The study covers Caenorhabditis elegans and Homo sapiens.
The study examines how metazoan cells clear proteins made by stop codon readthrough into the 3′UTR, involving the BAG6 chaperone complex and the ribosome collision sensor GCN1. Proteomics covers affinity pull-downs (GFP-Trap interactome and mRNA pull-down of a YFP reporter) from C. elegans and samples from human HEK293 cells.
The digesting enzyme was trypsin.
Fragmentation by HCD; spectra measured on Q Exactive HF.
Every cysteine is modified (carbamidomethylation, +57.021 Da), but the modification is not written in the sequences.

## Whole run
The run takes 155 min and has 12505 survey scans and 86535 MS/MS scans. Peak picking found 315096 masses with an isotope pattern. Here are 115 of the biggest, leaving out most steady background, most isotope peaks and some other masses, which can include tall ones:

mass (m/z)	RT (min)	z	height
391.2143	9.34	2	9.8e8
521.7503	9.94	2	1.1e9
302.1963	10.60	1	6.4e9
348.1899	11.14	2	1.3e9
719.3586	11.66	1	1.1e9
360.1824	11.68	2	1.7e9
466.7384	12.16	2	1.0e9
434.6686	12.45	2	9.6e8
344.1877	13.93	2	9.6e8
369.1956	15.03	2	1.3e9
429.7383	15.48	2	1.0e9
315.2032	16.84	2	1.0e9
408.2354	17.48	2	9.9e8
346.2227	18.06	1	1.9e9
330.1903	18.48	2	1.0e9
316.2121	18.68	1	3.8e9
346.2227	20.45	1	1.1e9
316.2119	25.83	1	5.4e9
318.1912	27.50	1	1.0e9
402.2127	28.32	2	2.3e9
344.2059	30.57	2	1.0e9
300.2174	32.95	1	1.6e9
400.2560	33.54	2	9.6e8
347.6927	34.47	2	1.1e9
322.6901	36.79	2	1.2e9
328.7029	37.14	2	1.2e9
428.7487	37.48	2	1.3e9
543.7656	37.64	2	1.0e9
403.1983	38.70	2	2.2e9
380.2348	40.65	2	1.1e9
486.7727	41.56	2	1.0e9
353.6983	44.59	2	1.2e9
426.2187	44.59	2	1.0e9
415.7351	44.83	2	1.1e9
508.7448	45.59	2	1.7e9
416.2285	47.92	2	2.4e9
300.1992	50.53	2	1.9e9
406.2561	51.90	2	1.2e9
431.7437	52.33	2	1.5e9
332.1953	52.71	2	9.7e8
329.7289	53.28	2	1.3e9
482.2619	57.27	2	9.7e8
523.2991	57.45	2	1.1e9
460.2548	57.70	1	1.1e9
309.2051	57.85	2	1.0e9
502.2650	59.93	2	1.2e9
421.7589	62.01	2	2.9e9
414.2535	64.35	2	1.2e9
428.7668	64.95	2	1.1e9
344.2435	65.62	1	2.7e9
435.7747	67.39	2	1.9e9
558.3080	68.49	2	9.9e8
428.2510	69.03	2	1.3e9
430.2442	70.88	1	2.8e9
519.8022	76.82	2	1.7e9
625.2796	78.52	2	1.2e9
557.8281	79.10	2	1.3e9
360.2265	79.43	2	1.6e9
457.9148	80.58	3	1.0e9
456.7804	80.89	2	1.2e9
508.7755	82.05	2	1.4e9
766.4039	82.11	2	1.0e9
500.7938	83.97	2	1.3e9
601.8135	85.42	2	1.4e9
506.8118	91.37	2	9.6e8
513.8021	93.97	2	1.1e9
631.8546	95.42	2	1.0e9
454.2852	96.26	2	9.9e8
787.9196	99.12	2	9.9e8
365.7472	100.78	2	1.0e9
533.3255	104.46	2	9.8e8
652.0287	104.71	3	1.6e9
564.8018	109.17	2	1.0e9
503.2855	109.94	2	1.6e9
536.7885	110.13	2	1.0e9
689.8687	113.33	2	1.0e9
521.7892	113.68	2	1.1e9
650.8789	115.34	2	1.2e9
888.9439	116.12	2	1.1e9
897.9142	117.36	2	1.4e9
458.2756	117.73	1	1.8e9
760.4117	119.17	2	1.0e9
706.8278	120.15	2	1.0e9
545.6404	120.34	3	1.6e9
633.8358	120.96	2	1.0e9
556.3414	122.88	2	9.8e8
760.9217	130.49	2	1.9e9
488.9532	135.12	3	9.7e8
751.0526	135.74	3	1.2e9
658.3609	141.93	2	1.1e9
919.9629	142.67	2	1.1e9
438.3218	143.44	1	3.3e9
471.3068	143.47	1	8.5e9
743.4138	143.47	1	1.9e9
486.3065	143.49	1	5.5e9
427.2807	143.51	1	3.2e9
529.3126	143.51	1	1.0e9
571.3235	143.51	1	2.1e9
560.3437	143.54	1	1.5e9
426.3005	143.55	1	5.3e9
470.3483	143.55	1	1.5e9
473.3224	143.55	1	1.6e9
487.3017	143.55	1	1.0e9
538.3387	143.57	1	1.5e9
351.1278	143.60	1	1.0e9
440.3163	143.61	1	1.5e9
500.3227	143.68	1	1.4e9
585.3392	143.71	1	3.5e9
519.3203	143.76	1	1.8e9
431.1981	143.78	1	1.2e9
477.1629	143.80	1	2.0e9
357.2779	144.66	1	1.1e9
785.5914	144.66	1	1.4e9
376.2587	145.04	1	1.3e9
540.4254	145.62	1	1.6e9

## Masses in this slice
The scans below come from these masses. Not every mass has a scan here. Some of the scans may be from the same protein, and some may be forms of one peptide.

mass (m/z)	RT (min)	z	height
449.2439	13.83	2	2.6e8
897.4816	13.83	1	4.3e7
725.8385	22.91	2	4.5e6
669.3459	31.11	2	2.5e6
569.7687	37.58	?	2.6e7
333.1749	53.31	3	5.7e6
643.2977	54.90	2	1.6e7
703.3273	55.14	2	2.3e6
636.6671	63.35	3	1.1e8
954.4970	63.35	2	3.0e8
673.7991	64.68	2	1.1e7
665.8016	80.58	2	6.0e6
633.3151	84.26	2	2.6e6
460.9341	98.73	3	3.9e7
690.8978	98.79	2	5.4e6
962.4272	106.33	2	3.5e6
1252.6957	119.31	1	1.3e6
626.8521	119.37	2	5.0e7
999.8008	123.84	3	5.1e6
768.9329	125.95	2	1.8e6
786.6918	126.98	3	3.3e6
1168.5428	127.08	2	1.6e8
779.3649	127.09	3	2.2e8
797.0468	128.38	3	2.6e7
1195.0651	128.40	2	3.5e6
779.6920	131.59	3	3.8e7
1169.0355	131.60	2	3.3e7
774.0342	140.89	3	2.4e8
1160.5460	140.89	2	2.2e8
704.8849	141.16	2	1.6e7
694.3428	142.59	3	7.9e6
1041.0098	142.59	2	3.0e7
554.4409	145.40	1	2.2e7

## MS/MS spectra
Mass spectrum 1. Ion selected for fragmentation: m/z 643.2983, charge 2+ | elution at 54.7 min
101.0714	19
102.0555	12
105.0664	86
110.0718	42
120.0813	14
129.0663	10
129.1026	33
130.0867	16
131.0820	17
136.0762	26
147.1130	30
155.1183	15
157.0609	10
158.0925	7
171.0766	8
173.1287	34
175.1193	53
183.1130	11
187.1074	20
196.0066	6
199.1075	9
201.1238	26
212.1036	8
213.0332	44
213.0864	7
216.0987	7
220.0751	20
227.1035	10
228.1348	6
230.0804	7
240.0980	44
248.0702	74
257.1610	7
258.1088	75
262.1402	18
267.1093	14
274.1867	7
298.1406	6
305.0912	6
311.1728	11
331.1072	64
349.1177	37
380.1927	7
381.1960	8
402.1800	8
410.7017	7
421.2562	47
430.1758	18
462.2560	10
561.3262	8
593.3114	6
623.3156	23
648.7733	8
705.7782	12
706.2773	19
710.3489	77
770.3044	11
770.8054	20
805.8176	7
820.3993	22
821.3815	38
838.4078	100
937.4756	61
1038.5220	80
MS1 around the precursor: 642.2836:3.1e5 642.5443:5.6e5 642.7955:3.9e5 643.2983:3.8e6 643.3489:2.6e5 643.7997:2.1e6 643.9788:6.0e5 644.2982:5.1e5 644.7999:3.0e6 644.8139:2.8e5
Top hit: SCTVQSSDFVR
Conf.: very high, 99%
Source protein: carnitine O-palmitoyltransferase (cpt-1, Q9U2F2)
Peak labels:
175.1193	y1 +R
274.1867	y2 +V
421.2562	y3 +F
623.3156	y5 +SD
710.3489	y6 +S
838.4078	y7 +Q
937.4756	y8 +V
1038.5220	y9 +T
248.0702	b2 +SC
349.1177	b3 +T
158.0925	y1-NH3
257.1610	y2-NH3
820.3993	y7-H2O
821.3815	y7-NH3
410.7017	y7-H2O^2
331.1072	b3-H2O
430.1758	b4-H2O
220.0751	a2
173.1287	int(TV-CO)
183.1130	int(TV-H2O)
201.1238	int(TV)
216.0987	int(QS)
228.1348	int(VQ)
101.0714	imm Q
120.0813	imm F

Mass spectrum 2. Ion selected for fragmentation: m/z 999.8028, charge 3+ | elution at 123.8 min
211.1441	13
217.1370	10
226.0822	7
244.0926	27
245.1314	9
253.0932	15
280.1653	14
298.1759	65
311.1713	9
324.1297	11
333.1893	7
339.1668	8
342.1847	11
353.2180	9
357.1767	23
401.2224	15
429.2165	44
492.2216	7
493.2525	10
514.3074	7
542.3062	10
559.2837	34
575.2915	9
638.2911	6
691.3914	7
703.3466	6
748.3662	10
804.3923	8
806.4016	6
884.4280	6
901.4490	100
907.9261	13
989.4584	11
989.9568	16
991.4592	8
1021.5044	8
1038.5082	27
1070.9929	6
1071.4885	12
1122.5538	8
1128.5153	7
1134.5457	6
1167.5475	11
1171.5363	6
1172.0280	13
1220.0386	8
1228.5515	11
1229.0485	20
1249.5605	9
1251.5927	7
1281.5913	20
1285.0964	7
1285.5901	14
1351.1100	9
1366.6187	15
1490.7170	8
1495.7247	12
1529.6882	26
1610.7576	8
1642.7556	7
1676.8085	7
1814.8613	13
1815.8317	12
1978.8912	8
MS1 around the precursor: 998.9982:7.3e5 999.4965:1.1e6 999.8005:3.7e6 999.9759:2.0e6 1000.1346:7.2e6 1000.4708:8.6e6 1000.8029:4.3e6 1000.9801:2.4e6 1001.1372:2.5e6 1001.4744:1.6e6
Top hit: SPIMINSNYYGFDTLNEHPTQNQASR
Conf.: very high, 99%
Source protein: carnitine O-palmitoyltransferase (cpt-1, Q9U2F2)
Peak labels:
333.1893	y3 +ASR
575.2915	y5 +NQ
703.3466	y6 +Q
804.3923	y7 +T
901.4490	y8 +P
1038.5082	y9 +H
1167.5475	y10 +E
1281.5913	y11 +N
1495.7247	y13 +TL
748.3662	y13^2
1610.7576	y14 +D
1814.8613	y16 +GF
907.9261	y16^2
989.4584	y17^2 +Y
1070.9929	y18^2 +Y
1171.5363	y20^2 +SN
1228.5515	y21^2 +N
1285.0964	y22^2 +I
298.1759	b3 +SPI
429.2165	b4 +M
542.3062	b5 +I
884.4280	y8-NH3
1220.0386	y21-NH3^2
280.1653	b3-H2O
401.2224	a4
514.3074	a5
211.1441	int(PI)
217.1370	int(IM-CO)
226.0822	int(NE-H2O)
244.0926	int(NE)
245.1314	int(IM)
339.1668	int(LNE-H2O)
342.1847	int(PIM)
357.1767	int(LNE)
989.9568	y17^2 13C
1071.4885	y18^2 13C
1172.0280	y20^2 13C
1229.0485	y21^2 13C
1285.5901	y22^2 13C

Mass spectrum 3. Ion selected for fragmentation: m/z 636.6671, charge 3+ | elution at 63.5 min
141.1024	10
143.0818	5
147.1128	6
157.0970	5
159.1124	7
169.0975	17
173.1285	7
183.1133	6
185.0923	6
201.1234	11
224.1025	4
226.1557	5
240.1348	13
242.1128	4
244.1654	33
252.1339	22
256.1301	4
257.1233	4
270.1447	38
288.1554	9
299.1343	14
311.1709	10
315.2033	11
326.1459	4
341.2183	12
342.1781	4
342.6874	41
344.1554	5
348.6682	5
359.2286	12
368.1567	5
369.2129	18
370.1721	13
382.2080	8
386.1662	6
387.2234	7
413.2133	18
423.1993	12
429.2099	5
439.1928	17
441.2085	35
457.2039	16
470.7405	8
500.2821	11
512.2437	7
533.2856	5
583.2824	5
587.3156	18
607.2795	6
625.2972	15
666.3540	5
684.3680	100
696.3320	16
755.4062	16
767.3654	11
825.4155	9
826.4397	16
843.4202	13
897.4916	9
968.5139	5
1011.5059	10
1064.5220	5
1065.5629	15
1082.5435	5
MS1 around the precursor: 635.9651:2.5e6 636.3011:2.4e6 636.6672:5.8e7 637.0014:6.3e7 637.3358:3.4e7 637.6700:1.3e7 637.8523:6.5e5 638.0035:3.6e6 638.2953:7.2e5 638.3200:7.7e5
Top hit: LSSVPSGGSAPAAAAPSGGAAPK
Conf.: very high, 99%
Source protein: Large ribosomal subunit protein P2 (rplp-2.1, O01504)
Peak labels:
147.1128	y1 +K
244.1654	y2 +P
315.2033	y3 +A
500.2821	y6 +GGA
587.3156	y7 +S
684.3680	y8 +P
342.6874	y8^2
755.4062	y9 +A
826.4397	y10 +A
968.5139	y12 +AA
1065.5629	y13 +P
533.2856	y13^2
201.1234	b2 +LS
288.1554	b3 +S
387.2234	b4 +V
843.4202	b10
1011.5059	b12 +PA
1082.5435	b13 +A
226.1557	y2-H2O
666.3540	y8-H2O
183.1133	b2-H2O
270.1447	b3-H2O
369.2129	b4-H2O
825.4155	b10-H2O
173.1285	a2
359.2286	a4
141.1024	int(AP-CO)
143.0818	int(AA)
157.0970	int(PS-CO)
169.0975	int(AP)
185.0923	int(PS)
224.1025	int(PSG-H2O)
240.1348	int(APA)
242.1128	int(PSG)
256.1301	int(SAP)
257.1233	int(GGAA)
299.1343	int(PSGG)
311.1709	int(APAA)
370.1721	int(PSGGA)
382.2080	int(PAAAA)
386.1662	int(PSGGS)
441.2085	int(PSGGAA)
457.2039	int(PSGGSA)

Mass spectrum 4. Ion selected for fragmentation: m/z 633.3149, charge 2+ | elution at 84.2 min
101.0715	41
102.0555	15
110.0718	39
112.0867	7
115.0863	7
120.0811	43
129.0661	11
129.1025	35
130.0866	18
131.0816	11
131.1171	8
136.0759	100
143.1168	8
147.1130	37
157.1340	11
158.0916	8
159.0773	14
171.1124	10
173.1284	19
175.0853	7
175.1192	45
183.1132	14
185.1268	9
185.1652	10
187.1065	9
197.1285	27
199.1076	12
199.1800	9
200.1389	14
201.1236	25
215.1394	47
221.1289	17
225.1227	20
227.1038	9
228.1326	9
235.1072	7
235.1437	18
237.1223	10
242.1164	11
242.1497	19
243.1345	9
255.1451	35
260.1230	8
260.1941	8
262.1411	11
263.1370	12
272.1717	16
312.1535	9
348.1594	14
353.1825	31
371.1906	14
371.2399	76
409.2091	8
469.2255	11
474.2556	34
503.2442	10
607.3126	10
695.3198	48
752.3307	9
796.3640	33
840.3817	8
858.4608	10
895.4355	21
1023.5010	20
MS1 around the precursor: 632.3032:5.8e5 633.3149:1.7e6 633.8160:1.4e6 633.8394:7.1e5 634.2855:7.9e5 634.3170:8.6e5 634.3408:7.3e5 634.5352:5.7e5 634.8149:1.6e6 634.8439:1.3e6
Top hit: EIQVTPEMYR
Conf.: very high, 99%
Source protein: Death domain-containing protein (thoc-1, Q9N5E3)
Peak labels:
175.1192	y1 +R
469.2255	y3 +MY
695.3198	y5 +PE
348.1594	y5^2
796.3640	y6 +T
895.4355	y7 +V
1023.5010	y8 +Q
243.1345	b2 +EI
371.1906	b3 +Q
158.0916	y1-NH3
503.2442	y8-H2O^2
225.1227	b2-H2O
353.1825	b3-H2O
102.0555	a1
215.1394	a2
101.0715	imm Q
112.0867	imm R-NH3
136.0759	imm Y

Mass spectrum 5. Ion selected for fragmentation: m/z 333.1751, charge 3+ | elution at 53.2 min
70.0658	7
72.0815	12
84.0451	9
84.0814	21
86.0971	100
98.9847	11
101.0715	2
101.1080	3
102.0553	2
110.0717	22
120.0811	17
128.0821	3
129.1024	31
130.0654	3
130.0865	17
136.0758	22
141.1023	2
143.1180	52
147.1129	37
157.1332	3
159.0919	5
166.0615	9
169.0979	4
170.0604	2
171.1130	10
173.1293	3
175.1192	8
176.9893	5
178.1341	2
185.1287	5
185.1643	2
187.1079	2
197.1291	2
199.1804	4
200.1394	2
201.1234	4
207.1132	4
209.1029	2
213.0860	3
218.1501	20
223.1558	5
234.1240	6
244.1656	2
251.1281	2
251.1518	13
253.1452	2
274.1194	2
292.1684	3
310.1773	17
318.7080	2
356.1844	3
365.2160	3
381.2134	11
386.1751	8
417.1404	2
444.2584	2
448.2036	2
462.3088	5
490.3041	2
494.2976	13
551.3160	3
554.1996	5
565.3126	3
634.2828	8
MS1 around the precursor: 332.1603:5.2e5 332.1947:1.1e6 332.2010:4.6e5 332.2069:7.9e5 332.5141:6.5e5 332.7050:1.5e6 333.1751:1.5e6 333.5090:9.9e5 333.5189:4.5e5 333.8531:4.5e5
Top hit: LLHWDDAK
Conf.: very high, 99%
Source protein: carnitine O-palmitoyltransferase (cpt-1, Q9U2F2)
Peak labels:
147.1129	y1 +K
218.1501	y2 +A
448.2036	y4 +DD
634.2828	y5 +W
386.1751	y6^2 +H
129.1024	y1-H2O
130.0865	y1-NH3
200.1394	y2-H2O
201.1234	y2-NH3
199.1804	a2
417.1404	int(WDD)
554.1996	int(HWDD)
84.0814	imm K-NH3
86.0971	imm L/I
101.1080	imm K
110.0717	imm H
159.0919	imm W

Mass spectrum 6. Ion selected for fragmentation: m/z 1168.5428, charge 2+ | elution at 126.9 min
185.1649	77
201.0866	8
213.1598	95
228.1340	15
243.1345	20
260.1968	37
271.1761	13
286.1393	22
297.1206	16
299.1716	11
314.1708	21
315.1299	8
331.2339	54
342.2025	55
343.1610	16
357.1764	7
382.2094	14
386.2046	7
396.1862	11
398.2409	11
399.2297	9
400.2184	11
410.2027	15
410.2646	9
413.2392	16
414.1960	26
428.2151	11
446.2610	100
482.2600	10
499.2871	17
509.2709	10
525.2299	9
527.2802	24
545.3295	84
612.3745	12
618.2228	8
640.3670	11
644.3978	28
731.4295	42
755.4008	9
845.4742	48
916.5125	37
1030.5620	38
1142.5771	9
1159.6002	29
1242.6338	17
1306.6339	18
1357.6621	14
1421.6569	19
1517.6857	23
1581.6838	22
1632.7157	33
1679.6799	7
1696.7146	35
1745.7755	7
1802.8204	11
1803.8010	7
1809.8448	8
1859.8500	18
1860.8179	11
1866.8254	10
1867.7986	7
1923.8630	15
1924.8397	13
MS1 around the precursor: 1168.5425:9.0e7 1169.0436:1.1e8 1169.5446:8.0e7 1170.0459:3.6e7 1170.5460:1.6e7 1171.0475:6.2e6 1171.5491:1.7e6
Top hit: VLEAGGLDCDM[Oxidation]ENANSVVDALK
Conf.: very high, 99%
Source protein: Large ribosomal subunit protein P2 (rplp-2.1, O01504)
Peak labels:
260.1968	y2 +LK
331.2339	y3 +A
446.2610	y4 +D
545.3295	y5 +V
644.3978	y6 +V
731.4295	y7 +S
845.4742	y8 +N
916.5125	y9 +A
1030.5620	y10 +N
1159.6002	y11 +E
1306.6339	y12 +M[Oxidation]
1421.6569	y13 +D
1581.6838	y14 +C
1696.7146	y15 +D
1866.8254	y17 +GL
213.1598	b2 +VL
342.2025	b3 +E
413.2392	b4 +A
527.2802	b6 +GG
640.3670	b7 +L
755.4008	b8 +D
1142.5771	y11-NH3
1242.6338	y12-CH4SO
1357.6621	y13-CH4SO
1517.6857	y14-CH4SO
1632.7157	y15-CH4SO
1679.6799	y15-NH3
1802.8204	y17-CH4SO
1859.8500	y18-CH4SO
509.2709	b6-H2O
185.1649	a2
499.2871	a6
612.3745	a7
201.0866	int(EA)
228.1340	int(GGL)
243.1345	int(LE)
286.1393	int(GLD)
297.1206	int(ENA-H2O)
299.1716	int(AGGL)
314.1708	int(LEA)
315.1299	int(ENA)
343.1610	int(GGLD)
400.2184	int(NSVV)

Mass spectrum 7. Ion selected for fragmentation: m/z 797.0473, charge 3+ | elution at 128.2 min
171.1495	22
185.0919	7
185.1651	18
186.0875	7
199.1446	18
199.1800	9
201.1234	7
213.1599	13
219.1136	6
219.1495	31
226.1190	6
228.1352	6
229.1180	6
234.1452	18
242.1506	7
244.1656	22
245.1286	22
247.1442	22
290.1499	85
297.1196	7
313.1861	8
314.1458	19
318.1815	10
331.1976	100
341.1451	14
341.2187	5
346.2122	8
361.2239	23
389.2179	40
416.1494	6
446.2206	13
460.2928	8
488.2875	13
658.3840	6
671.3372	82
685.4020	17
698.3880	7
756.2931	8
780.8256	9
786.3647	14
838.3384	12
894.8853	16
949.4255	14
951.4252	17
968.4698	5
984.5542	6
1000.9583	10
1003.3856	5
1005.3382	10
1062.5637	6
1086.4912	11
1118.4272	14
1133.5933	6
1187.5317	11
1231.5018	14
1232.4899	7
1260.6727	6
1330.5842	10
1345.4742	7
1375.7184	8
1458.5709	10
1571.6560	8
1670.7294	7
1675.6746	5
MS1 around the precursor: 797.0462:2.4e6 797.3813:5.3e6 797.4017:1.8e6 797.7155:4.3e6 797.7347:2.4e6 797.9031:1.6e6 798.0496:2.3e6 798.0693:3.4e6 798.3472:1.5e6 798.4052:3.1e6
Top hit: AAFVVILDDEETHYDPQDPSK
Conf.: very high, 99%
Source protein: carnitine O-palmitoyltransferase (cpt-1, Q9U2F2)
Peak labels:
234.1452	y2 +SK
331.1976	y3 +P
446.2206	y4 +D
671.3372	y6 +PQ
786.3647	y7 +D
949.4255	y8 +Y
1086.4912	y9 +H
1187.5317	y10 +T
780.8256	y13^2 +DEE
1675.6746	y14 +D
838.3384	y14^2
894.8853	y15^2 +L
951.4252	y16^2 +I
1000.9583	y17^2 +V
290.1499	b3 +AAF
389.2179	b4 +V
488.2875	b5 +V
313.1861	y3-H2O
361.2239	a4
460.2928	a5
171.1495	int(VV-CO)
185.0919	int(PS)
185.1651	int(VI-CO)
199.1446	int(VV)
201.1234	int(LD-CO)
213.1599	int(VI)
219.1136	int(AF)
219.1495	int(FV-CO)
226.1190	int(PQ)
229.1180	int(LD)
247.1442	int(FV)
318.1815	int(AFV)
341.1451	int(DPQ)
346.2122	int(FVV)

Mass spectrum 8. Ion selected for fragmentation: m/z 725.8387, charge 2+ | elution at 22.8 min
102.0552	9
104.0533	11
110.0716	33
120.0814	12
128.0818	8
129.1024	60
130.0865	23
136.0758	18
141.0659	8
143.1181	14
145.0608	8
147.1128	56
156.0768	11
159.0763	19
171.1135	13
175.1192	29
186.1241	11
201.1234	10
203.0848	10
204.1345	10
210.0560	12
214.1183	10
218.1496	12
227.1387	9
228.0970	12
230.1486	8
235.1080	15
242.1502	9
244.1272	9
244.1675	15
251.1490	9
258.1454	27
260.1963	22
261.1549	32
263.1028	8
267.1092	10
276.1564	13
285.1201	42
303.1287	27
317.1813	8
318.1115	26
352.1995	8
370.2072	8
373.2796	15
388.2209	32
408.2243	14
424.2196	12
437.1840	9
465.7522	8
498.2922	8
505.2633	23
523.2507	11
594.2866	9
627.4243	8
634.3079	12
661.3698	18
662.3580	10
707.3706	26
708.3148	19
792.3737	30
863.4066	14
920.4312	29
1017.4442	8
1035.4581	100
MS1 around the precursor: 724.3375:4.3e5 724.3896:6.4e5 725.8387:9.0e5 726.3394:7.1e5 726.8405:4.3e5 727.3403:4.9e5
Top hit: no confident match

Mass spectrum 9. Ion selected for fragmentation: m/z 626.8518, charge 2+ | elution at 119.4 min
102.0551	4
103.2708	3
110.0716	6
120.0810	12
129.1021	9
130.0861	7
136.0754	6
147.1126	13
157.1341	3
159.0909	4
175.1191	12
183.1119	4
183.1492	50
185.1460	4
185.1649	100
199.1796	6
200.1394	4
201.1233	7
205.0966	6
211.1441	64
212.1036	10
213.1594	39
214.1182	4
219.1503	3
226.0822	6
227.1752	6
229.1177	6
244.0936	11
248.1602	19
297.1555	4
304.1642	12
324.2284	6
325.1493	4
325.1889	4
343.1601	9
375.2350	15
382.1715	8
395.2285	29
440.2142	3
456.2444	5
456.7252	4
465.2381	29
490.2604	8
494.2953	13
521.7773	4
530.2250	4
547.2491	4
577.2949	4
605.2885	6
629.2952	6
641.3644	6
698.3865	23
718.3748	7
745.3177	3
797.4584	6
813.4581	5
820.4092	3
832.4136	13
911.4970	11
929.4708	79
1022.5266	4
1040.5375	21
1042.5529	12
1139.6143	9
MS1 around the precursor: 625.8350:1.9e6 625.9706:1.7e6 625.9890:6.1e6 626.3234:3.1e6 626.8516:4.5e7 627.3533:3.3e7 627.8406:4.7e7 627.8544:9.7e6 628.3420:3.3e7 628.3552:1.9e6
Top hit: LPLPNLDDTVR
Conf.: very high, 99%
Source protein: carnitine O-palmitoyltransferase (cpt-1, Q9U2F2)
Peak labels:
175.1191	y1 +R
375.2350	y3 +TV
490.2604	y4 +D
605.2885	y5 +D
718.3748	y6 +L
832.4136	y7 +N
929.4708	y8 +P
465.2381	y8^2
1042.5529	y9 +L
521.7773	y9^2
1139.6143	y10 +P
211.1441	b2 +LP
324.2284	b3 +L
456.7252	y8-NH3^2
183.1492	a2
325.1889	int(LPN)
343.1601	int(NLD)
440.2142	int(PNLD)

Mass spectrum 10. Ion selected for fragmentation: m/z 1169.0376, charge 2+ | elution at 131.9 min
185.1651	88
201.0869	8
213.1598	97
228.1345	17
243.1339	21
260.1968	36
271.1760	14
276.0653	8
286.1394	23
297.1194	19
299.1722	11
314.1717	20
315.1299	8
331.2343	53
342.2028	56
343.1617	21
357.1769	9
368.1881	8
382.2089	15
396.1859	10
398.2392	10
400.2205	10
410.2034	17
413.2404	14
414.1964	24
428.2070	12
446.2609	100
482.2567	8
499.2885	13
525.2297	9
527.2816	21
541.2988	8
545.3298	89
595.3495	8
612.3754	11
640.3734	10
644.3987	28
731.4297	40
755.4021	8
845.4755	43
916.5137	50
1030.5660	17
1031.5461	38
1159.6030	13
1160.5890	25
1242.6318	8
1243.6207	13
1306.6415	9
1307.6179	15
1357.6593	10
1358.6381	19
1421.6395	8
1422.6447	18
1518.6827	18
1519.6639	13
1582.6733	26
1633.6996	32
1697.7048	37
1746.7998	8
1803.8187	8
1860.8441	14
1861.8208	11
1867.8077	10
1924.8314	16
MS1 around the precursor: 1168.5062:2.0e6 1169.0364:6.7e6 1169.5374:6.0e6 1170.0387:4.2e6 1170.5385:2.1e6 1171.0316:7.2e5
Against scan 6, the neutral mass is about 0.99 Da heavier. The peaks in common include scan 6's y2, y3, y4, y5, y6, y7, y8 and y9. Shifted by that mass: scan 6's y10 to 1031.5461, y11 to 1160.5890, y12 to 1307.6179, y13 to 1422.6447, y14 to 1582.6733.
Top hit: VLEAGGLDCDM[Oxidation]EN[Deamidated]ANSVVDALK
Conf.: very high, 98%
Source protein: Large ribosomal subunit protein P2 (rplp-2.1, O01504)
Peak labels:
260.1968	y2 +LK
331.2343	y3 +A
446.2609	y4 +D
545.3298	y5 +V
644.3987	y6 +V
731.4297	y7 +S
845.4755	y8 +N
916.5137	y9 +A
1031.5461	y10 +N[Deamidated]
1160.5890	y11 +E
1307.6179	y12 +M[Oxidation]
1422.6447	y13 +D
1582.6733	y14 +C
1697.7048	y15 +D
1867.8077	y17 +GL
1924.8314	y18 +G
213.1598	b2 +VL
342.2028	b3 +E
413.2404	b4 +A
527.2816	b6 +GG
640.3734	b7 +L
755.4021	b8 +D
1243.6207	y12-CH4SO
1358.6381	y13-CH4SO
1518.6827	y14-CH4SO
1633.6996	y15-CH4SO
1803.8187	y17-CH4SO
185.1651	a2
499.2885	a6
612.3754	a7
201.0869	int(EA)
228.1345	int(GGL)
243.1339	int(LE)
276.0653	int(DC)
286.1394	int(GLD)
299.1722	int(AGGL)
314.1717	int(LEA)
315.1299	int(EAGG)
343.1617	int(GGLD)
400.2205	int(NSVV)

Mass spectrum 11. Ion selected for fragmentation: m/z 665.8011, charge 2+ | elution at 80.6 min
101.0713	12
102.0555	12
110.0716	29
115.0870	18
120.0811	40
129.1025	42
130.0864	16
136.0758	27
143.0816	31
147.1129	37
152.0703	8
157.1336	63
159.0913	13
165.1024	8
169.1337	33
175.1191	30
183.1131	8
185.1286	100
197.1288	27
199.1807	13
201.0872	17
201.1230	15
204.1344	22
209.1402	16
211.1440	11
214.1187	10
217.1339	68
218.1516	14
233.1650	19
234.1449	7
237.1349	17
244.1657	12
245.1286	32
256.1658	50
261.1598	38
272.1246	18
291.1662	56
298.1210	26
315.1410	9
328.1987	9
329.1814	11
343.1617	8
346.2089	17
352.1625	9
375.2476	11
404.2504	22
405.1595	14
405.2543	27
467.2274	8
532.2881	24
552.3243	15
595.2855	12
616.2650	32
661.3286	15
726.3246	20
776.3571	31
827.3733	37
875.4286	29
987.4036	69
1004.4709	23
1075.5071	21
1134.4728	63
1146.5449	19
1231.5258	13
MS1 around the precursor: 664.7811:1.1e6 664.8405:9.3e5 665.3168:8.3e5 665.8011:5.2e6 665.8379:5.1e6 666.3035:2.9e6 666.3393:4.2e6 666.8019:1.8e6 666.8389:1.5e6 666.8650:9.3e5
Top hit: VPFCTMQYER
Conf.: very high, 99%
Source protein: carnitine O-palmitoyltransferase (cpt-1, Q9U2F2)
Peak labels:
175.1191	y1 +R
467.2274	y3 +YE
595.2855	y4 +Q
726.3246	y5 +M
827.3733	y6 +T
987.4036	y7 +C
1134.4728	y8 +F
1231.5258	y9 +P
616.2650	y9^2
197.1288	b2 +VP
169.1337	a2
405.1595	int(PFC)
101.0713	imm Q
102.0555	imm E
120.0811	imm F
136.0758	imm Y
Likely also present: LAAAEVDEWQAK (2+), giving y1 147.1129, b2 185.1286, y2 218.1516, b3 256.1658, y3 346.2089, y4 532.2881, y5 661.3286, y6 776.3571, y7 875.4286, y8 1004.4709, y9 1075.5071, y10 1146.5449

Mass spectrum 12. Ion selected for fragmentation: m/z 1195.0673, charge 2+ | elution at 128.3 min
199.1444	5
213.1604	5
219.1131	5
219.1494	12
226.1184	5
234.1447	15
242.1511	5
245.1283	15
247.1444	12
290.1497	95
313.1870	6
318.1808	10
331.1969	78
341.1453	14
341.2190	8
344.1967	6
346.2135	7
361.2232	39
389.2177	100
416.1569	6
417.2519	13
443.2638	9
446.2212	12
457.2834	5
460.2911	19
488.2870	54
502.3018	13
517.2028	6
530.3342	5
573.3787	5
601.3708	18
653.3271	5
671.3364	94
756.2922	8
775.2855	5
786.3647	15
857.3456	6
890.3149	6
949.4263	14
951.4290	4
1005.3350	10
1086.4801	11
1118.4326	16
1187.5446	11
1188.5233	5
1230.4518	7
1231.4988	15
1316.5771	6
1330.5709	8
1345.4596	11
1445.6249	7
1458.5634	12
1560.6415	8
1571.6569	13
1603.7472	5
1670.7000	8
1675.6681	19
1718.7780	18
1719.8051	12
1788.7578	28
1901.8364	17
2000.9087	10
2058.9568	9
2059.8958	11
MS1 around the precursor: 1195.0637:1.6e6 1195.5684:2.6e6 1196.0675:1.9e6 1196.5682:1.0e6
The same neutral mass as scan 7, in a different charge state and at about the same time. The peaks in common include that scan's y4, y6, y7, y8, y9, y10, y14 and y16^2.
Top hit: AAFVVILDDEETHYDPQDPSK
Conf.: very high, 99%
Source protein: carnitine O-palmitoyltransferase (cpt-1, Q9U2F2)
Peak labels:
234.1447	y2 +SK
331.1969	y3 +P
446.2212	y4 +D
671.3364	y6 +PQ
786.3647	y7 +D
949.4263	y8 +Y
1086.4801	y9 +H
1187.5446	y10 +T
1316.5771	y11 +E
1445.6249	y12 +E
1560.6415	y13 +D
1675.6681	y14 +D
1788.7578	y15 +L
1901.8364	y16 +I
951.4290	y16^2
2000.9087	y17 +V
290.1497	b3 +AAF
389.2177	b4 +V
488.2870	b5 +V
601.3708	b6 +I
1603.7472	b14
1718.7780	b15 +D
313.1870	y3-H2O
653.3271	y6-H2O
361.2232	a4
460.2911	a5
573.3787	a6
199.1444	int(VV)
213.1604	int(VI)
219.1131	int(AF)
219.1494	int(FV-CO)
226.1184	int(PQ)
247.1444	int(FV)
318.1808	int(AFV)
341.1453	int(DPQ)
346.2135	int(FVV)
416.1569	int(HYD)
417.2519	int(AFVV)
517.2028	int(THYD)

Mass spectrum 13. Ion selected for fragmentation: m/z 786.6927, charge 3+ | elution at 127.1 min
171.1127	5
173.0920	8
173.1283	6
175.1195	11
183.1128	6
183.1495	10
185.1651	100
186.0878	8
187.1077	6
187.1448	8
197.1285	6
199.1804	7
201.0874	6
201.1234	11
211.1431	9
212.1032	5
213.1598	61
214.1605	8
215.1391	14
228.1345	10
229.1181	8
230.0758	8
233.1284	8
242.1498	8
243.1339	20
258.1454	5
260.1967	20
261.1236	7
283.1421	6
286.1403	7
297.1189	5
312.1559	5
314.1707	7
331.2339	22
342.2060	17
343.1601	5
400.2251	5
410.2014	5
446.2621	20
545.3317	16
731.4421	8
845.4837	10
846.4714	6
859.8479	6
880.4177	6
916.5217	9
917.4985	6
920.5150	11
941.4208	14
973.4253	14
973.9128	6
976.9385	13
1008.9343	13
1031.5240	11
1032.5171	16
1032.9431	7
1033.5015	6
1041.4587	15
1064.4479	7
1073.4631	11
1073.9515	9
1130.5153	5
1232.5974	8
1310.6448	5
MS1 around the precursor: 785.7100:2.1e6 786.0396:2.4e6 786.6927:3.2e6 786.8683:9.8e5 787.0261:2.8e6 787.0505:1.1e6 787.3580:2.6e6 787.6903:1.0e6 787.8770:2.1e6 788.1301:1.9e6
Compared with scan 6, the neutral mass is about 21.99 Da heavier. Shared peaks include that scan's b3, y2, y3, y4, y5, y7, y8 and y9.
Top hit: VLEAGGLDCDM[Oxidation]ENANSVVDALK and a sodium ion in place of a proton (+21.982 Da), position not fixed by the fragments
Conf.: high, 90%
Source protein: Large ribosomal subunit protein P2 (rplp-2.1, O01504)
Peak labels:
260.1967	y2 +LK
331.2339	y3 +A
446.2621	y4 +D
545.3317	y5 +V
731.4421	y7 +SV
845.4837	y8 +N
916.5217	y9 +A
859.8479	y15^2
973.4253	y18^2 +GGL
1008.9343	y19^2 +A
1073.4631	y20^2 +E
213.1598	b2 +VL
342.2060	b3 +E
941.4208	y18-CH4SO^2
976.9385	y19-CH4SO^2
1041.4587	y20-CH4SO^2
1064.4479	y20-H2O^2
185.1651	a2
171.1127	int(GL)
173.0920	int(EA-CO)
186.0878	int(NA)
187.1077	int(SV)
201.0874	int(EA)
201.1234	int(LD-CO)
215.1391	int(LE-CO)
228.1345	int(GGL)
229.1181	int(LD)
243.1339	int(LE)
286.1403	int(GLD)
314.1707	int(LEA)
343.1601	int(GGLD)
214.1605	b2 13C

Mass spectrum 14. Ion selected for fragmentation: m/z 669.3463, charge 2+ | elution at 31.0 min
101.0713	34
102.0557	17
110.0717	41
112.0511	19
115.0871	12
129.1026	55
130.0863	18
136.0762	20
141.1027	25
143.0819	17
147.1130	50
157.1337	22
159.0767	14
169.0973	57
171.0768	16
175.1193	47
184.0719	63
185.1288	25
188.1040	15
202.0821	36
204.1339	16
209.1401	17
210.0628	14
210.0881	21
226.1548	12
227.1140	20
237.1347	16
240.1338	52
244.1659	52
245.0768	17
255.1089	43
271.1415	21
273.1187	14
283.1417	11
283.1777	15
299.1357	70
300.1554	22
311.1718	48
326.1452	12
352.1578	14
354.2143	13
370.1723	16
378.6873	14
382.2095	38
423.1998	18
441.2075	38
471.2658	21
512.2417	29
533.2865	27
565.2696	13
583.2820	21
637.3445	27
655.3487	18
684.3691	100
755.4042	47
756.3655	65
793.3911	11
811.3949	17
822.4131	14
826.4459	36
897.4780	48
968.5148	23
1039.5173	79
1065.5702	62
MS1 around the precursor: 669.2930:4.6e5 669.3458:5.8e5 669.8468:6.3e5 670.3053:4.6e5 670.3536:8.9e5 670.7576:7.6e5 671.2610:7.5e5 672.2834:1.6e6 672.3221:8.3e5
Against scan 3, the neutral mass is about 570.30 Da lighter. Shared peaks include that scan's y1, y2, y8, y9, y10, y12, y13 and y13^2. Moved by the same mass: scan 3's b10 to 273.1187 (b4 here), b12 to 441.2075 (b6 here), b13 to 512.2417 (b7 here).
Top hit: GGSAPAAAAPSGGAAPK
Conf.: very high, 99%
Source protein: Large ribosomal subunit protein P2 (rplp-2.1, O01504)
Peak labels:
147.1130	y1 +K
244.1659	y2 +P
684.3691	y8
755.4042	y9 +A
826.4459	y10 +A
897.4780	y11 +A
968.5148	y12 +A
1065.5702	y13 +P
533.2865	y13^2
202.0821	b3 +GGS
273.1187	b4 +A
370.1723	b5 +P
441.2075	b6 +A
512.2417	b7 +A
583.2820	b8 +A
129.1026	y1-H2O
130.0863	y1-NH3
226.1548	y2-H2O
184.0719	b3-H2O
255.1089	b4-H2O
352.1578	b5-H2O
423.1998	b6-H2O
565.2696	b8-H2O
115.0871	int(AA-CO)
141.1027	int(AP-CO)
143.0819	int(AA)
159.0767	int(SA)
169.0973	int(AP)
240.1338	int(APA)
299.1357	int(PSGG)
311.1718	int(APAA)
382.2095	int(PAAAA)

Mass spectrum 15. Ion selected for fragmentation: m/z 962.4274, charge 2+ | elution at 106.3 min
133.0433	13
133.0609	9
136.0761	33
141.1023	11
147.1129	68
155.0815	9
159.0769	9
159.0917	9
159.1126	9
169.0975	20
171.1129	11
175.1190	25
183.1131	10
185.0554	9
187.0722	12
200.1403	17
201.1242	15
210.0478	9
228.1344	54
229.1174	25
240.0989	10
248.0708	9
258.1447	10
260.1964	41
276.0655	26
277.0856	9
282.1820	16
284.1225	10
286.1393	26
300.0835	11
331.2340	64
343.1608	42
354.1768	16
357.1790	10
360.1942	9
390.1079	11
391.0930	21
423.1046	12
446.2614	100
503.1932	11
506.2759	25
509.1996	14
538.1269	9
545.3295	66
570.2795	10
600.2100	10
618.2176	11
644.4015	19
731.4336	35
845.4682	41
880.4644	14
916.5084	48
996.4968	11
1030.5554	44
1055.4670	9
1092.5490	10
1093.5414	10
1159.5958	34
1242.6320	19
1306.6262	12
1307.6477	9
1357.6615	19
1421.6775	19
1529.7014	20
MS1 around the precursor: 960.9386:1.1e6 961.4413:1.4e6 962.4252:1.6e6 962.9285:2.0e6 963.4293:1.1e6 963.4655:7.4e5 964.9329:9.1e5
Relative to scan 6, the neutral mass is about 412.23 Da lighter. Recurring here: that scan's y6, y7, y8, y9, y10, y11, y12 and y13. Shifted by that mass: scan 6's b7 to 228.1344 (b3 here), b8 to 343.1608 (b4 here).
Top hit: GGLDCDM[Oxidation]ENANSVVDALK
Conf.: very high, 99%
Source protein: Large ribosomal subunit protein P2 (rplp-2.1, O01504)
Peak labels:
147.1129	y1 +K
260.1964	y2 +L
331.2340	y3 +A
446.2614	y4 +D
545.3295	y5 +V
644.4015	y6 +V
731.4336	y7 +S
845.4682	y8 +N
916.5084	y9 +A
1030.5554	y10 +N
1159.5958	y11 +E
1306.6262	y12 +M[Oxidation]
1421.6775	y13 +D
228.1344	b3 +GGL
343.1608	b4 +D
503.1932	b5 +C
618.2176	b6 +D
1242.6320	y12-CH4SO
1357.6615	y13-CH4SO
600.2100	b6-H2O
200.1403	a3
159.0769	int(DA-CO)
171.1129	int(GL)
187.0722	int(DA)
201.1242	int(LD-CO)
229.1174	int(LD)
248.0708	int(DC-CO)
276.0655	int(DC)
277.0856	int(M[Oxidation]E)
286.1393	int(GLD)
391.0930	int(DCD)
538.1269	int(DCDM[Oxidation])
133.0433	imm C(cam)

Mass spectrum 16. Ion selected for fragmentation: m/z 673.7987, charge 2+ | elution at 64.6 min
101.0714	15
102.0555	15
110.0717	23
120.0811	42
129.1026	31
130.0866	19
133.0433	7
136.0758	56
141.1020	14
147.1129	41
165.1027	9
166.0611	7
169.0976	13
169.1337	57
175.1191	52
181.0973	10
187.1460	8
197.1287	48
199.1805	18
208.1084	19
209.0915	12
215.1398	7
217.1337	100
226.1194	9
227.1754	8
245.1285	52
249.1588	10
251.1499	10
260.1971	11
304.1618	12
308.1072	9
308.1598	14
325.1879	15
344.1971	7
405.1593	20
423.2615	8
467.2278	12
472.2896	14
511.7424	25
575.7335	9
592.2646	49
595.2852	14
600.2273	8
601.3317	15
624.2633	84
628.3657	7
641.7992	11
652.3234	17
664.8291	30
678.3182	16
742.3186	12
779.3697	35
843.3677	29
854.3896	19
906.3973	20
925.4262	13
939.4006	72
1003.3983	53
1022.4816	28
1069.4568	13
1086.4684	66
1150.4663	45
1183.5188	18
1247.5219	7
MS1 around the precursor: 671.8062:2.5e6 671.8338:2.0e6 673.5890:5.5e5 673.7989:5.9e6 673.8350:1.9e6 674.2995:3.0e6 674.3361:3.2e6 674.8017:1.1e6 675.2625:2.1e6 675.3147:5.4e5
Against scan 11, this peptide measures about 16.00 Da heavier. The peaks in common include scan 11's b2, y1, y3 and y4. Shifted by that mass: that scan's y5 to 742.3186, y6 to 843.3677, y7 to 1003.3983, y8 to 1150.4663, y9 to 1247.5219.
Top hit: VPFCTM[Oxidation]QYER
Conf.: very high, 99%
Source protein: carnitine O-palmitoyltransferase (cpt-1, Q9U2F2)
Peak labels:
175.1191	y1 +R
304.1618	y2 +E
467.2278	y3 +Y
595.2852	y4 +Q
742.3186	y5 +M[Oxidation]
843.3677	y6 +T
1003.3983	y7 +C
1150.4663	y8 +F
575.7335	y8^2
1247.5219	y9 +P
624.2633	y9^2
197.1287	b2 +VP
344.1971	b3 +F
678.3182	y5-CH4SO
779.3697	y6-CH4SO
939.4006	y7-CH4SO
1086.4684	y8-CH4SO
1183.5188	y9-CH4SO
592.2646	y9-CH4SO^2
169.1337	a2
641.7992	parent-CH4SO^2
405.1593	int(PFC)
101.0714	imm Q
102.0555	imm E
120.0811	imm F
133.0433	imm C(cam)
136.0758	imm Y

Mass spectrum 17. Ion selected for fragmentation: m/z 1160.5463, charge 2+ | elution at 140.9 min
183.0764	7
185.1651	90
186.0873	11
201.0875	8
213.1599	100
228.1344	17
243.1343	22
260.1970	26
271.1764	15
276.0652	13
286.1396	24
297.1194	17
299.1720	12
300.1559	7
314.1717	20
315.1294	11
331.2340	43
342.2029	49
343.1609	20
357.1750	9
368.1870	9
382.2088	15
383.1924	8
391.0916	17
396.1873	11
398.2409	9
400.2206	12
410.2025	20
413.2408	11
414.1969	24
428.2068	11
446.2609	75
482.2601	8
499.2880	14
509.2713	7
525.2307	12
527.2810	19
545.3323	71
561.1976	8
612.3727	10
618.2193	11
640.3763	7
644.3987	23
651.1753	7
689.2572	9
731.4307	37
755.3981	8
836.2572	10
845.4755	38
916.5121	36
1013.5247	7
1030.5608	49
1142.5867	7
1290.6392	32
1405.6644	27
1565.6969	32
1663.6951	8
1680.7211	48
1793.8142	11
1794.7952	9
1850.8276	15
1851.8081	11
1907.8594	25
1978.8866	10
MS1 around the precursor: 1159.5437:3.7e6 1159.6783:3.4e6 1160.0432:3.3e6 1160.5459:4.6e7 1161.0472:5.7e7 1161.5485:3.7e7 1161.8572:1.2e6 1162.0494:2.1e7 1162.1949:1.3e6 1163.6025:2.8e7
Compared with scan 6, the neutral mass is about 15.99 Da lighter. Shared peaks include scan 6's y3, y4, y5, y6, y7, y8, y9 and y10. Moved by the same mass: scan 6's y12 to 1290.6392, y13 to 1405.6644, y14 to 1565.6969, y15 to 1680.7211, y17 to 1850.8276.
Top hit: VLEAGGLDCDMENANSVVDALK
Conf.: very high, 99%
Source protein: Large ribosomal subunit protein P2 (rplp-2.1, O01504)
Peak labels:
260.1970	y2 +LK
331.2340	y3 +A
446.2609	y4 +D
545.3323	y5 +V
644.3987	y6 +V
731.4307	y7 +S
845.4755	y8 +N
916.5121	y9 +A
1030.5608	y10 +N
1290.6392	y12 +ME
1405.6644	y13 +D
1565.6969	y14 +C
1680.7211	y15 +D
1793.8142	y16 +L
1850.8276	y17 +G
1907.8594	y18 +G
1978.8866	y19 +A
213.1599	b2 +VL
342.2029	b3 +E
413.2408	b4 +A
527.2810	b6 +GG
755.3981	b8 +LD
1013.5247	y10-NH3
1663.6951	y15-NH3
509.2713	b6-H2O
185.1651	a2
499.2880	a6
183.0764	int(EA-H2O)
186.0873	int(NA)
201.0875	int(EA)
228.1344	int(GGL)
243.1343	int(LE)
276.0652	int(DC)
286.1396	int(GLD)
297.1194	int(ENA-H2O)
299.1720	int(AGGL)
300.1559	int(DAL)
314.1717	int(LEA)
315.1294	int(ENA)
343.1609	int(GGLD)
391.0916	int(DCD)
400.2206	int(NSVV)

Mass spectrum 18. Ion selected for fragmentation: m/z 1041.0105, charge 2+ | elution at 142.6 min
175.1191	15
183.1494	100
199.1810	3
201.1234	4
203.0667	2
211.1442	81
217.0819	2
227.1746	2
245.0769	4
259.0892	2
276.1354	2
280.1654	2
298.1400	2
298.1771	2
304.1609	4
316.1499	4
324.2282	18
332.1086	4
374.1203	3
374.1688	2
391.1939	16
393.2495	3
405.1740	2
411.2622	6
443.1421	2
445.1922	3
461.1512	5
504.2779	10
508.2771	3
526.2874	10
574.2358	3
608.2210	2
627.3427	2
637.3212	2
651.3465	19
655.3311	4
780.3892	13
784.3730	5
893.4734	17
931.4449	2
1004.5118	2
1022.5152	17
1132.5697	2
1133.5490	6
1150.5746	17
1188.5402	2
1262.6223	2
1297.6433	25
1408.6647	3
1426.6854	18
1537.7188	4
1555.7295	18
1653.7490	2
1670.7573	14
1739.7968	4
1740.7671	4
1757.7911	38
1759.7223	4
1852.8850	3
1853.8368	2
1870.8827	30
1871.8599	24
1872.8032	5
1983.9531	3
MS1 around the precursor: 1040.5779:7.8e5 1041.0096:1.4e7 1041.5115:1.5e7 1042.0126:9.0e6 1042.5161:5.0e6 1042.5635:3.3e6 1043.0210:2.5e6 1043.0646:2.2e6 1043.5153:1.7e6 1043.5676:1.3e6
Top hit: PILSDEEFQELEFLSER
Conf.: very high, 99%
Source protein: carnitine O-palmitoyltransferase (cpt-1, Q9U2F2)
Peak labels:
175.1191	y1 +R
304.1609	y2 +E
391.1939	y3 +S
504.2779	y4 +L
651.3465	y5 +F
780.3892	y6 +E
893.4734	y7 +L
1022.5152	y8 +E
1150.5746	y9 +Q
1297.6433	y10 +F
1426.6854	y11 +E
1555.7295	y12 +E
1670.7573	y13 +D
1757.7911	y14 +S
1870.8827	y15 +L
1983.9531	y16 +I
211.1442	b2 +PI
324.2282	b3 +L
411.2622	b4 +S
526.2874	b5 +D
655.3311	b6 +E
784.3730	b7 +E
931.4449	b8 +F
1188.5402	b10 +QE
374.1688	y3-NH3
1004.5118	y8-H2O
1132.5697	y9-H2O
1133.5490	y9-NH3
1408.6647	y11-H2O
1537.7188	y12-H2O
1740.7671	y14-NH3
1853.8368	y15-NH3
393.2495	b4-H2O
508.2771	b5-H2O
637.3212	b6-H2O
183.1494	a2
199.1810	int(IL-CO)
201.1234	int(LS)
203.0667	int(SD)
217.0819	int(SE)
227.1746	int(IL)
245.0769	int(DE)
276.1354	int(FQ)
298.1400	int(LSD-H2O)
316.1499	int(LSD)
332.1086	int(SDE)
374.1203	int(DEE)
405.1740	int(EFQ)
445.1922	int(LSDE)
461.1512	int(SDEE)

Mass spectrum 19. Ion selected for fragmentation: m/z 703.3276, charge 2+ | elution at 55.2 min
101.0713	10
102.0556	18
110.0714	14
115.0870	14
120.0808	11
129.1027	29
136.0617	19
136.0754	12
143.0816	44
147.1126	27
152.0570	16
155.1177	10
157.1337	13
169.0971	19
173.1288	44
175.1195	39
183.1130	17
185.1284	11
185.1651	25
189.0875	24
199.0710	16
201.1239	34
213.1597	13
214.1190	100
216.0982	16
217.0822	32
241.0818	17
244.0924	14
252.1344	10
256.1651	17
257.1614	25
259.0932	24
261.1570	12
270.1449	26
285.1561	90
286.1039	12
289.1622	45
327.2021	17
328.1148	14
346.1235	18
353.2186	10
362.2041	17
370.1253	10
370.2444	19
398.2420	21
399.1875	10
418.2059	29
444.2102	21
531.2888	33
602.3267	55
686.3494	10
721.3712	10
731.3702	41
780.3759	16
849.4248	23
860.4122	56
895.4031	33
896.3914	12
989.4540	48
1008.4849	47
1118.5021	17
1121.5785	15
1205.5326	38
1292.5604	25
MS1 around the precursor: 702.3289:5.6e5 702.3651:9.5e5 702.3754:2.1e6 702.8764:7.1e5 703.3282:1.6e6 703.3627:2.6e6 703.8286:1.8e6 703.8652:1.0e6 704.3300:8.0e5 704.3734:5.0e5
Top hit: LSSEEEEALENR
Conf.: very high, 99%
Source protein: Death domain-containing protein (thoc-1, Q9N5E3)
Peak labels:
175.1195	y1 +R
289.1622	y2 +N
418.2059	y3 +E
531.2888	y4 +L
602.3267	y5 +A
731.3702	y6 +E
860.4122	y7 +E
989.4540	y8 +E
1118.5021	y9 +E
1205.5326	y10 +S
1292.5604	y11 +S
201.1239	b2 +LS
183.1130	b2-H2O
270.1449	b3-H2O
399.1875	b4-H2O
173.1288	a2
328.1148	int(SEE-H2O)
346.1235	int(SEE)
102.0556	imm E
Likely also present: AAAAIIDSTTETNK (2+), giving b2 143.0816, y1 147.1126, b3 214.1190, y2 261.1570, b4 285.1561, y3 362.2041, b5 398.2420, y7 780.3759, y8 895.4031, y9 1008.4849, y10 1121.5785

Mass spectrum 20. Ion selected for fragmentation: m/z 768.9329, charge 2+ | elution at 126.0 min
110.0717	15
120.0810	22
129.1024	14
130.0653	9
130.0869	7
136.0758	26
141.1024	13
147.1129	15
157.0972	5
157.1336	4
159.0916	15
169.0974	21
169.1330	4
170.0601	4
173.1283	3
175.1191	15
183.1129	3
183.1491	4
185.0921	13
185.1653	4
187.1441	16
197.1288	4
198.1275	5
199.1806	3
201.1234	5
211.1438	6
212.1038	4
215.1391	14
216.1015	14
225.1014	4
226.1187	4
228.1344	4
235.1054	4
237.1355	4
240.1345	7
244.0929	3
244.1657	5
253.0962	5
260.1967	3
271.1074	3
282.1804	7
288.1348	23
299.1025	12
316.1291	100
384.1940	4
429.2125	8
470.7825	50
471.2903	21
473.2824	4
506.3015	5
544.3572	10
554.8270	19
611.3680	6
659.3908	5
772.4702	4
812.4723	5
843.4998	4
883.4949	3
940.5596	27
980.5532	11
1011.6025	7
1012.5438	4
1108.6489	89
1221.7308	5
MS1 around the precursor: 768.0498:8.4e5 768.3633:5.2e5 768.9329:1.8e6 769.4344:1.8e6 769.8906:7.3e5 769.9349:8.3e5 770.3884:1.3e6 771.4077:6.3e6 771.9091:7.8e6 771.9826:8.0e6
Top hit: WEIPAPALDQIRK
Conf.: very high, 99%
Source protein: carnitine O-palmitoyltransferase (cpt-1, Q9U2F2)
Peak labels:
147.1129	y1 +K
544.3572	y4 +QIR
772.4702	y6 +LD
843.4998	y7 +A
940.5596	y8 +P
470.7825	y8^2
1011.6025	y9 +A
506.3015	y9^2
1108.6489	y10 +P
554.8270	y10^2
1221.7308	y11 +I
611.3680	y11^2
316.1291	b2 +WE
429.2125	b3 +I
129.1024	y1-H2O
130.0869	y1-NH3
288.1348	a2
141.1024	int(PA-CO)
169.0974	int(PA)
183.1491	int(IP-CO)
211.1438	int(IP)
240.1345	int(APA)
244.0929	int(DQ)
282.1804	int(IPA)
159.0916	imm W

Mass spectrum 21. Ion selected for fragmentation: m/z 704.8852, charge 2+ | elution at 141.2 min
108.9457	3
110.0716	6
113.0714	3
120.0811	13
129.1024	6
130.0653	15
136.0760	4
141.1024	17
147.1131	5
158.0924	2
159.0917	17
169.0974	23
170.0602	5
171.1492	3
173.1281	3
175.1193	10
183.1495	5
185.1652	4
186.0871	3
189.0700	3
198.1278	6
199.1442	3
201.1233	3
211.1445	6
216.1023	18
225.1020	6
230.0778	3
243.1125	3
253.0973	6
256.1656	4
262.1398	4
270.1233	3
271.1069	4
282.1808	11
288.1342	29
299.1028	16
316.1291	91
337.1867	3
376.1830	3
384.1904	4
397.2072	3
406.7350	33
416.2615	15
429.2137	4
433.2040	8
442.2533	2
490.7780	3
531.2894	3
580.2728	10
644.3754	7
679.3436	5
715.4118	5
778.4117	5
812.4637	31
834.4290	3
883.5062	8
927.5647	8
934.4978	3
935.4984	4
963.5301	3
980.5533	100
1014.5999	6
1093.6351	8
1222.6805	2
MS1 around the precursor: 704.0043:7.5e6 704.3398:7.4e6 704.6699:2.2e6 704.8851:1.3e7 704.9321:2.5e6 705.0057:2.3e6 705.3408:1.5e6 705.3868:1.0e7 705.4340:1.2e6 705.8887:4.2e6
Relative to scan 20, this peptide measures about 128.10 Da lighter. The peaks in common include that scan's b2 and b3. Shifted by that mass, divided by the ion's charge: that scan's y4 to 416.2615 (y3 here), y6 to 644.3754 (y5 here), y7 to 715.4118 (y6 here), y8 to 812.4637 (y7 here), y8^2 to 406.7350 (y7^2 here).
Top hit: WEIPAPALDQIR
Conf.: very high, 99%
Source protein: carnitine O-palmitoyltransferase (cpt-1, Q9U2F2)
Peak labels:
175.1193	y1 +R
416.2615	y3 +QI
531.2894	y4 +D
644.3754	y5 +L
715.4118	y6 +A
812.4637	y7 +P
406.7350	y7^2
883.5062	y8 +A
442.2533	y8^2
980.5533	y9 +P
490.7780	y9^2
1093.6351	y10 +I
1222.6805	y11 +E
316.1291	b2 +WE
429.2137	b3 +I
158.0924	y1-NH3
963.5301	y9-NH3
288.1342	a2
141.1024	int(PA-CO)
169.0974	int(PA)
183.1495	int(IP-CO)
211.1445	int(IP)
282.1808	int(IPA)
337.1867	int(PAPA)
397.2072	int(PALD)
159.0917	imm W

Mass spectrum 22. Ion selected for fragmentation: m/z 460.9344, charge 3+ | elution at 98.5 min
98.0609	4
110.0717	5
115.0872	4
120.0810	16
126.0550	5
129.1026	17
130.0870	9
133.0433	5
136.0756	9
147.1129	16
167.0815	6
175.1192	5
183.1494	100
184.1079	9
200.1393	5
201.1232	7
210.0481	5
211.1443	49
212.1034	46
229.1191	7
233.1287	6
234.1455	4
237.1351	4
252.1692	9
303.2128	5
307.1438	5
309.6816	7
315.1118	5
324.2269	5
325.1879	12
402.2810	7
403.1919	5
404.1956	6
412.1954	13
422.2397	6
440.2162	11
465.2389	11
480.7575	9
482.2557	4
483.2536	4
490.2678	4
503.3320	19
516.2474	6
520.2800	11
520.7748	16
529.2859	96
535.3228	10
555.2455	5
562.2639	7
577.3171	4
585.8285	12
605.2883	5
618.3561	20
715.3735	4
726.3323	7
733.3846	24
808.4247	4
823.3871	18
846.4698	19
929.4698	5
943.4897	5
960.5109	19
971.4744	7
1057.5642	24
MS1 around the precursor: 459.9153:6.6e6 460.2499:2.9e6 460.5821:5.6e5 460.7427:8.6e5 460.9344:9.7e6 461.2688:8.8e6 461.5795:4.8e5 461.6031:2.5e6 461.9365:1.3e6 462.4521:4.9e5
Compared with scan 9, the neutral mass is about 128.09 Da heavier. Shared peaks include that scan's b2 and b3. Moved by the same mass: that scan's y1 to 303.2128 (y2 here), y3 to 503.3320 (y4 here), y4 to 618.3561 (y5 here), y5 to 733.3846 (y6 here), y6 to 846.4698 (y7 here).
Top hit: LPLPNLDDTVRK
Conf.: very high, 99%
Source protein: carnitine O-palmitoyltransferase (cpt-1, Q9U2F2)
Peak labels:
147.1129	y1 +K
303.2128	y2 +R
402.2810	y3 +V
503.3320	y4 +T
252.1692	y4^2
618.3561	y5 +D
309.6816	y5^2
733.3846	y6 +D
846.4698	y7 +L
960.5109	y8 +N
480.7575	y8^2
1057.5642	y9 +P
529.2859	y9^2
585.8285	y10^2 +L
211.1443	b2 +LP
324.2269	b3 +L
535.3228	b5 +PN
129.1026	y1-H2O
130.0870	y1-NH3
715.3735	y6-H2O
943.4897	y8-NH3
520.2800	y9-H2O^2
520.7748	y9-NH3^2
577.3171	y10-NH3^2
183.1494	a2
184.1079	int(PN-CO)
201.1232	int(TV)
212.1034	int(PN)
229.1191	int(LD)
325.1879	int(LPN)
422.2397	int(PLPN)
440.2162	int(PNLD)
555.2455	int(PNLDD)

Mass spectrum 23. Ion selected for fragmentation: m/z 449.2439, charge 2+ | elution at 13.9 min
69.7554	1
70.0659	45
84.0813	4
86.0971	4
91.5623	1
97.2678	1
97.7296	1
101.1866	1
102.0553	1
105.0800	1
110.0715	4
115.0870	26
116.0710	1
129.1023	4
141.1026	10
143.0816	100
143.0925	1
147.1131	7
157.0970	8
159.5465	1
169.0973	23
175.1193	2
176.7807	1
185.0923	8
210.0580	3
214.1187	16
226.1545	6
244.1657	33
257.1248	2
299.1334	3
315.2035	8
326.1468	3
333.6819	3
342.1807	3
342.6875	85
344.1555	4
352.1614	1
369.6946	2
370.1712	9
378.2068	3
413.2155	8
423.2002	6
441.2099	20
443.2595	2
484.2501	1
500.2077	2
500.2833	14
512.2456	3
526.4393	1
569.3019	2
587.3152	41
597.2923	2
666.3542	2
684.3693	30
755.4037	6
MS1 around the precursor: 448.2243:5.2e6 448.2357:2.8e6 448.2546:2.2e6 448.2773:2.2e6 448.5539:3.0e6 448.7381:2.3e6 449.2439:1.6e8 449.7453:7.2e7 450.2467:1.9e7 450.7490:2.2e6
Compared with scan 14, this peptide measures about 440.20 Da lighter. Shared peaks include scan 14's y1, y2, y8 and y9. Moved by the same mass: that scan's b8 to 143.0816 (b2 here).
Top hit: AAAPSGGAAPK
Conf.: very high, 99%
Source protein: Large ribosomal subunit protein P2 (rplp-2.1, O01504)
Peak labels:
147.1131	y1 +K
244.1657	y2 +P
315.2035	y3 +A
443.2595	y5 +GA
500.2833	y6 +G
587.3152	y7 +S
684.3693	y8 +P
342.6875	y8^2
755.4037	y9 +A
378.2068	y9^2
143.0816	b2 +AA
214.1187	b3 +A
512.2456	b7
129.1023	y1-H2O
226.1545	y2-H2O
569.3019	y7-H2O
666.3542	y8-H2O
333.6819	y8-H2O^2
369.6946	y9-NH3^2
115.0870	a2
484.2501	a7
141.1026	int(AP-CO)
157.0970	int(PS-CO)
169.0973	int(AP)
185.0923	int(PS)
257.1248	int(GGAA)
299.1334	int(PSGG)
370.1712	int(PSGGA)
441.2099	int(PSGGAA)
70.0659	imm P
84.0813	imm K-NH3

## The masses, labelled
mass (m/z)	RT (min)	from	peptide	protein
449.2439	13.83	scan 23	AAAPSGGAAPK	rplp-2.1
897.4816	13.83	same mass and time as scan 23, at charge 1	AAAPSGGAAPK	rplp-2.1
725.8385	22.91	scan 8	unlabelled	-
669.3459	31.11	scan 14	GGSAPAAAAPSGGAAPK	rplp-2.1
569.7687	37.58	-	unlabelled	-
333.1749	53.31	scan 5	LLHWDDAK	cpt-1
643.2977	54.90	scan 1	SCTVQSSDFVR	cpt-1
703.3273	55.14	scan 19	LSSEEEEALENR	thoc-1
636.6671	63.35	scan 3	LSSVPSGGSAPAAAAPSGGAAPK	rplp-2.1
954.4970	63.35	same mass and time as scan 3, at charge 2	LSSVPSGGSAPAAAAPSGGAAPK	rplp-2.1
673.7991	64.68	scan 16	VPFCTM[Oxidation]QYER	cpt-1
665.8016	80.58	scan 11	VPFCTMQYER	cpt-1
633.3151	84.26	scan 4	EIQVTPEMYR	thoc-1
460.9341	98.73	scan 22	LPLPNLDDTVRK	cpt-1
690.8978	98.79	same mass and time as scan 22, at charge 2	LPLPNLDDTVRK	cpt-1
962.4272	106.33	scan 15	GGLDCDM[Oxidation]ENANSVVDALK	rplp-2.1
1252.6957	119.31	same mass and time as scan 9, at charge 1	LPLPNLDDTVR	cpt-1
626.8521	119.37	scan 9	LPLPNLDDTVR	cpt-1
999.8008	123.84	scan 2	SPIMINSNYYGFDTLNEHPTQNQASR	cpt-1
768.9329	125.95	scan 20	WEIPAPALDQIRK	cpt-1
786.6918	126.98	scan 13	VLEAGGLDCDM[Oxidation]ENANSVVDALK + a sodium ion in place of a proton (+21.982 Da) (site open)	rplp-2.1
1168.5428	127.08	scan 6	VLEAGGLDCDM[Oxidation]ENANSVVDALK	rplp-2.1
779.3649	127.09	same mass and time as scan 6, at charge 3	VLEAGGLDCDM[Oxidation]ENANSVVDALK	rplp-2.1
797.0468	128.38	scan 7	AAFVVILDDEETHYDPQDPSK	cpt-1
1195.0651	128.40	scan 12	AAFVVILDDEETHYDPQDPSK	cpt-1
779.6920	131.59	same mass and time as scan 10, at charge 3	VLEAGGLDCDM[Oxidation]EN[Deamidated]ANSVVDALK	rplp-2.1
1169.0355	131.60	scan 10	VLEAGGLDCDM[Oxidation]EN[Deamidated]ANSVVDALK	rplp-2.1
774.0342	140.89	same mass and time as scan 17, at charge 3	VLEAGGLDCDMENANSVVDALK	rplp-2.1
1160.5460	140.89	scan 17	VLEAGGLDCDMENANSVVDALK	rplp-2.1
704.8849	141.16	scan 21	WEIPAPALDQIR	cpt-1
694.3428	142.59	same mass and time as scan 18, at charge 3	PILSDEEFQELEFLSER	cpt-1
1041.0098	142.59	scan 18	PILSDEEFQELEFLSER	cpt-1
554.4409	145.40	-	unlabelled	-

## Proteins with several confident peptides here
- Scans 1, 2, 5, 7, 9, 11, 12, 16, 18, 20, 21 and 22: 10 peptides of carnitine O-palmitoyltransferase (cpt-1, Q9U2F2). These scans cover residues 175-186, 193-209, 247-272, 303-312, 327-334, 416-436, 520-532 and 607-617 of its 779 residues.
- Scans 3, 6, 10, 13, 14, 15, 17 and 23: 5 peptides of Large ribosomal subunit protein P2 (rplp-2.1, O01504). These scans cover residues 26-47 and 62-84 of its 107 residues.
- Scans 4 and 19: 2 peptides of Death domain-containing protein (thoc-1, Q9N5E3). These scans cover residues 213-222 and 265-276 of its 665 residues.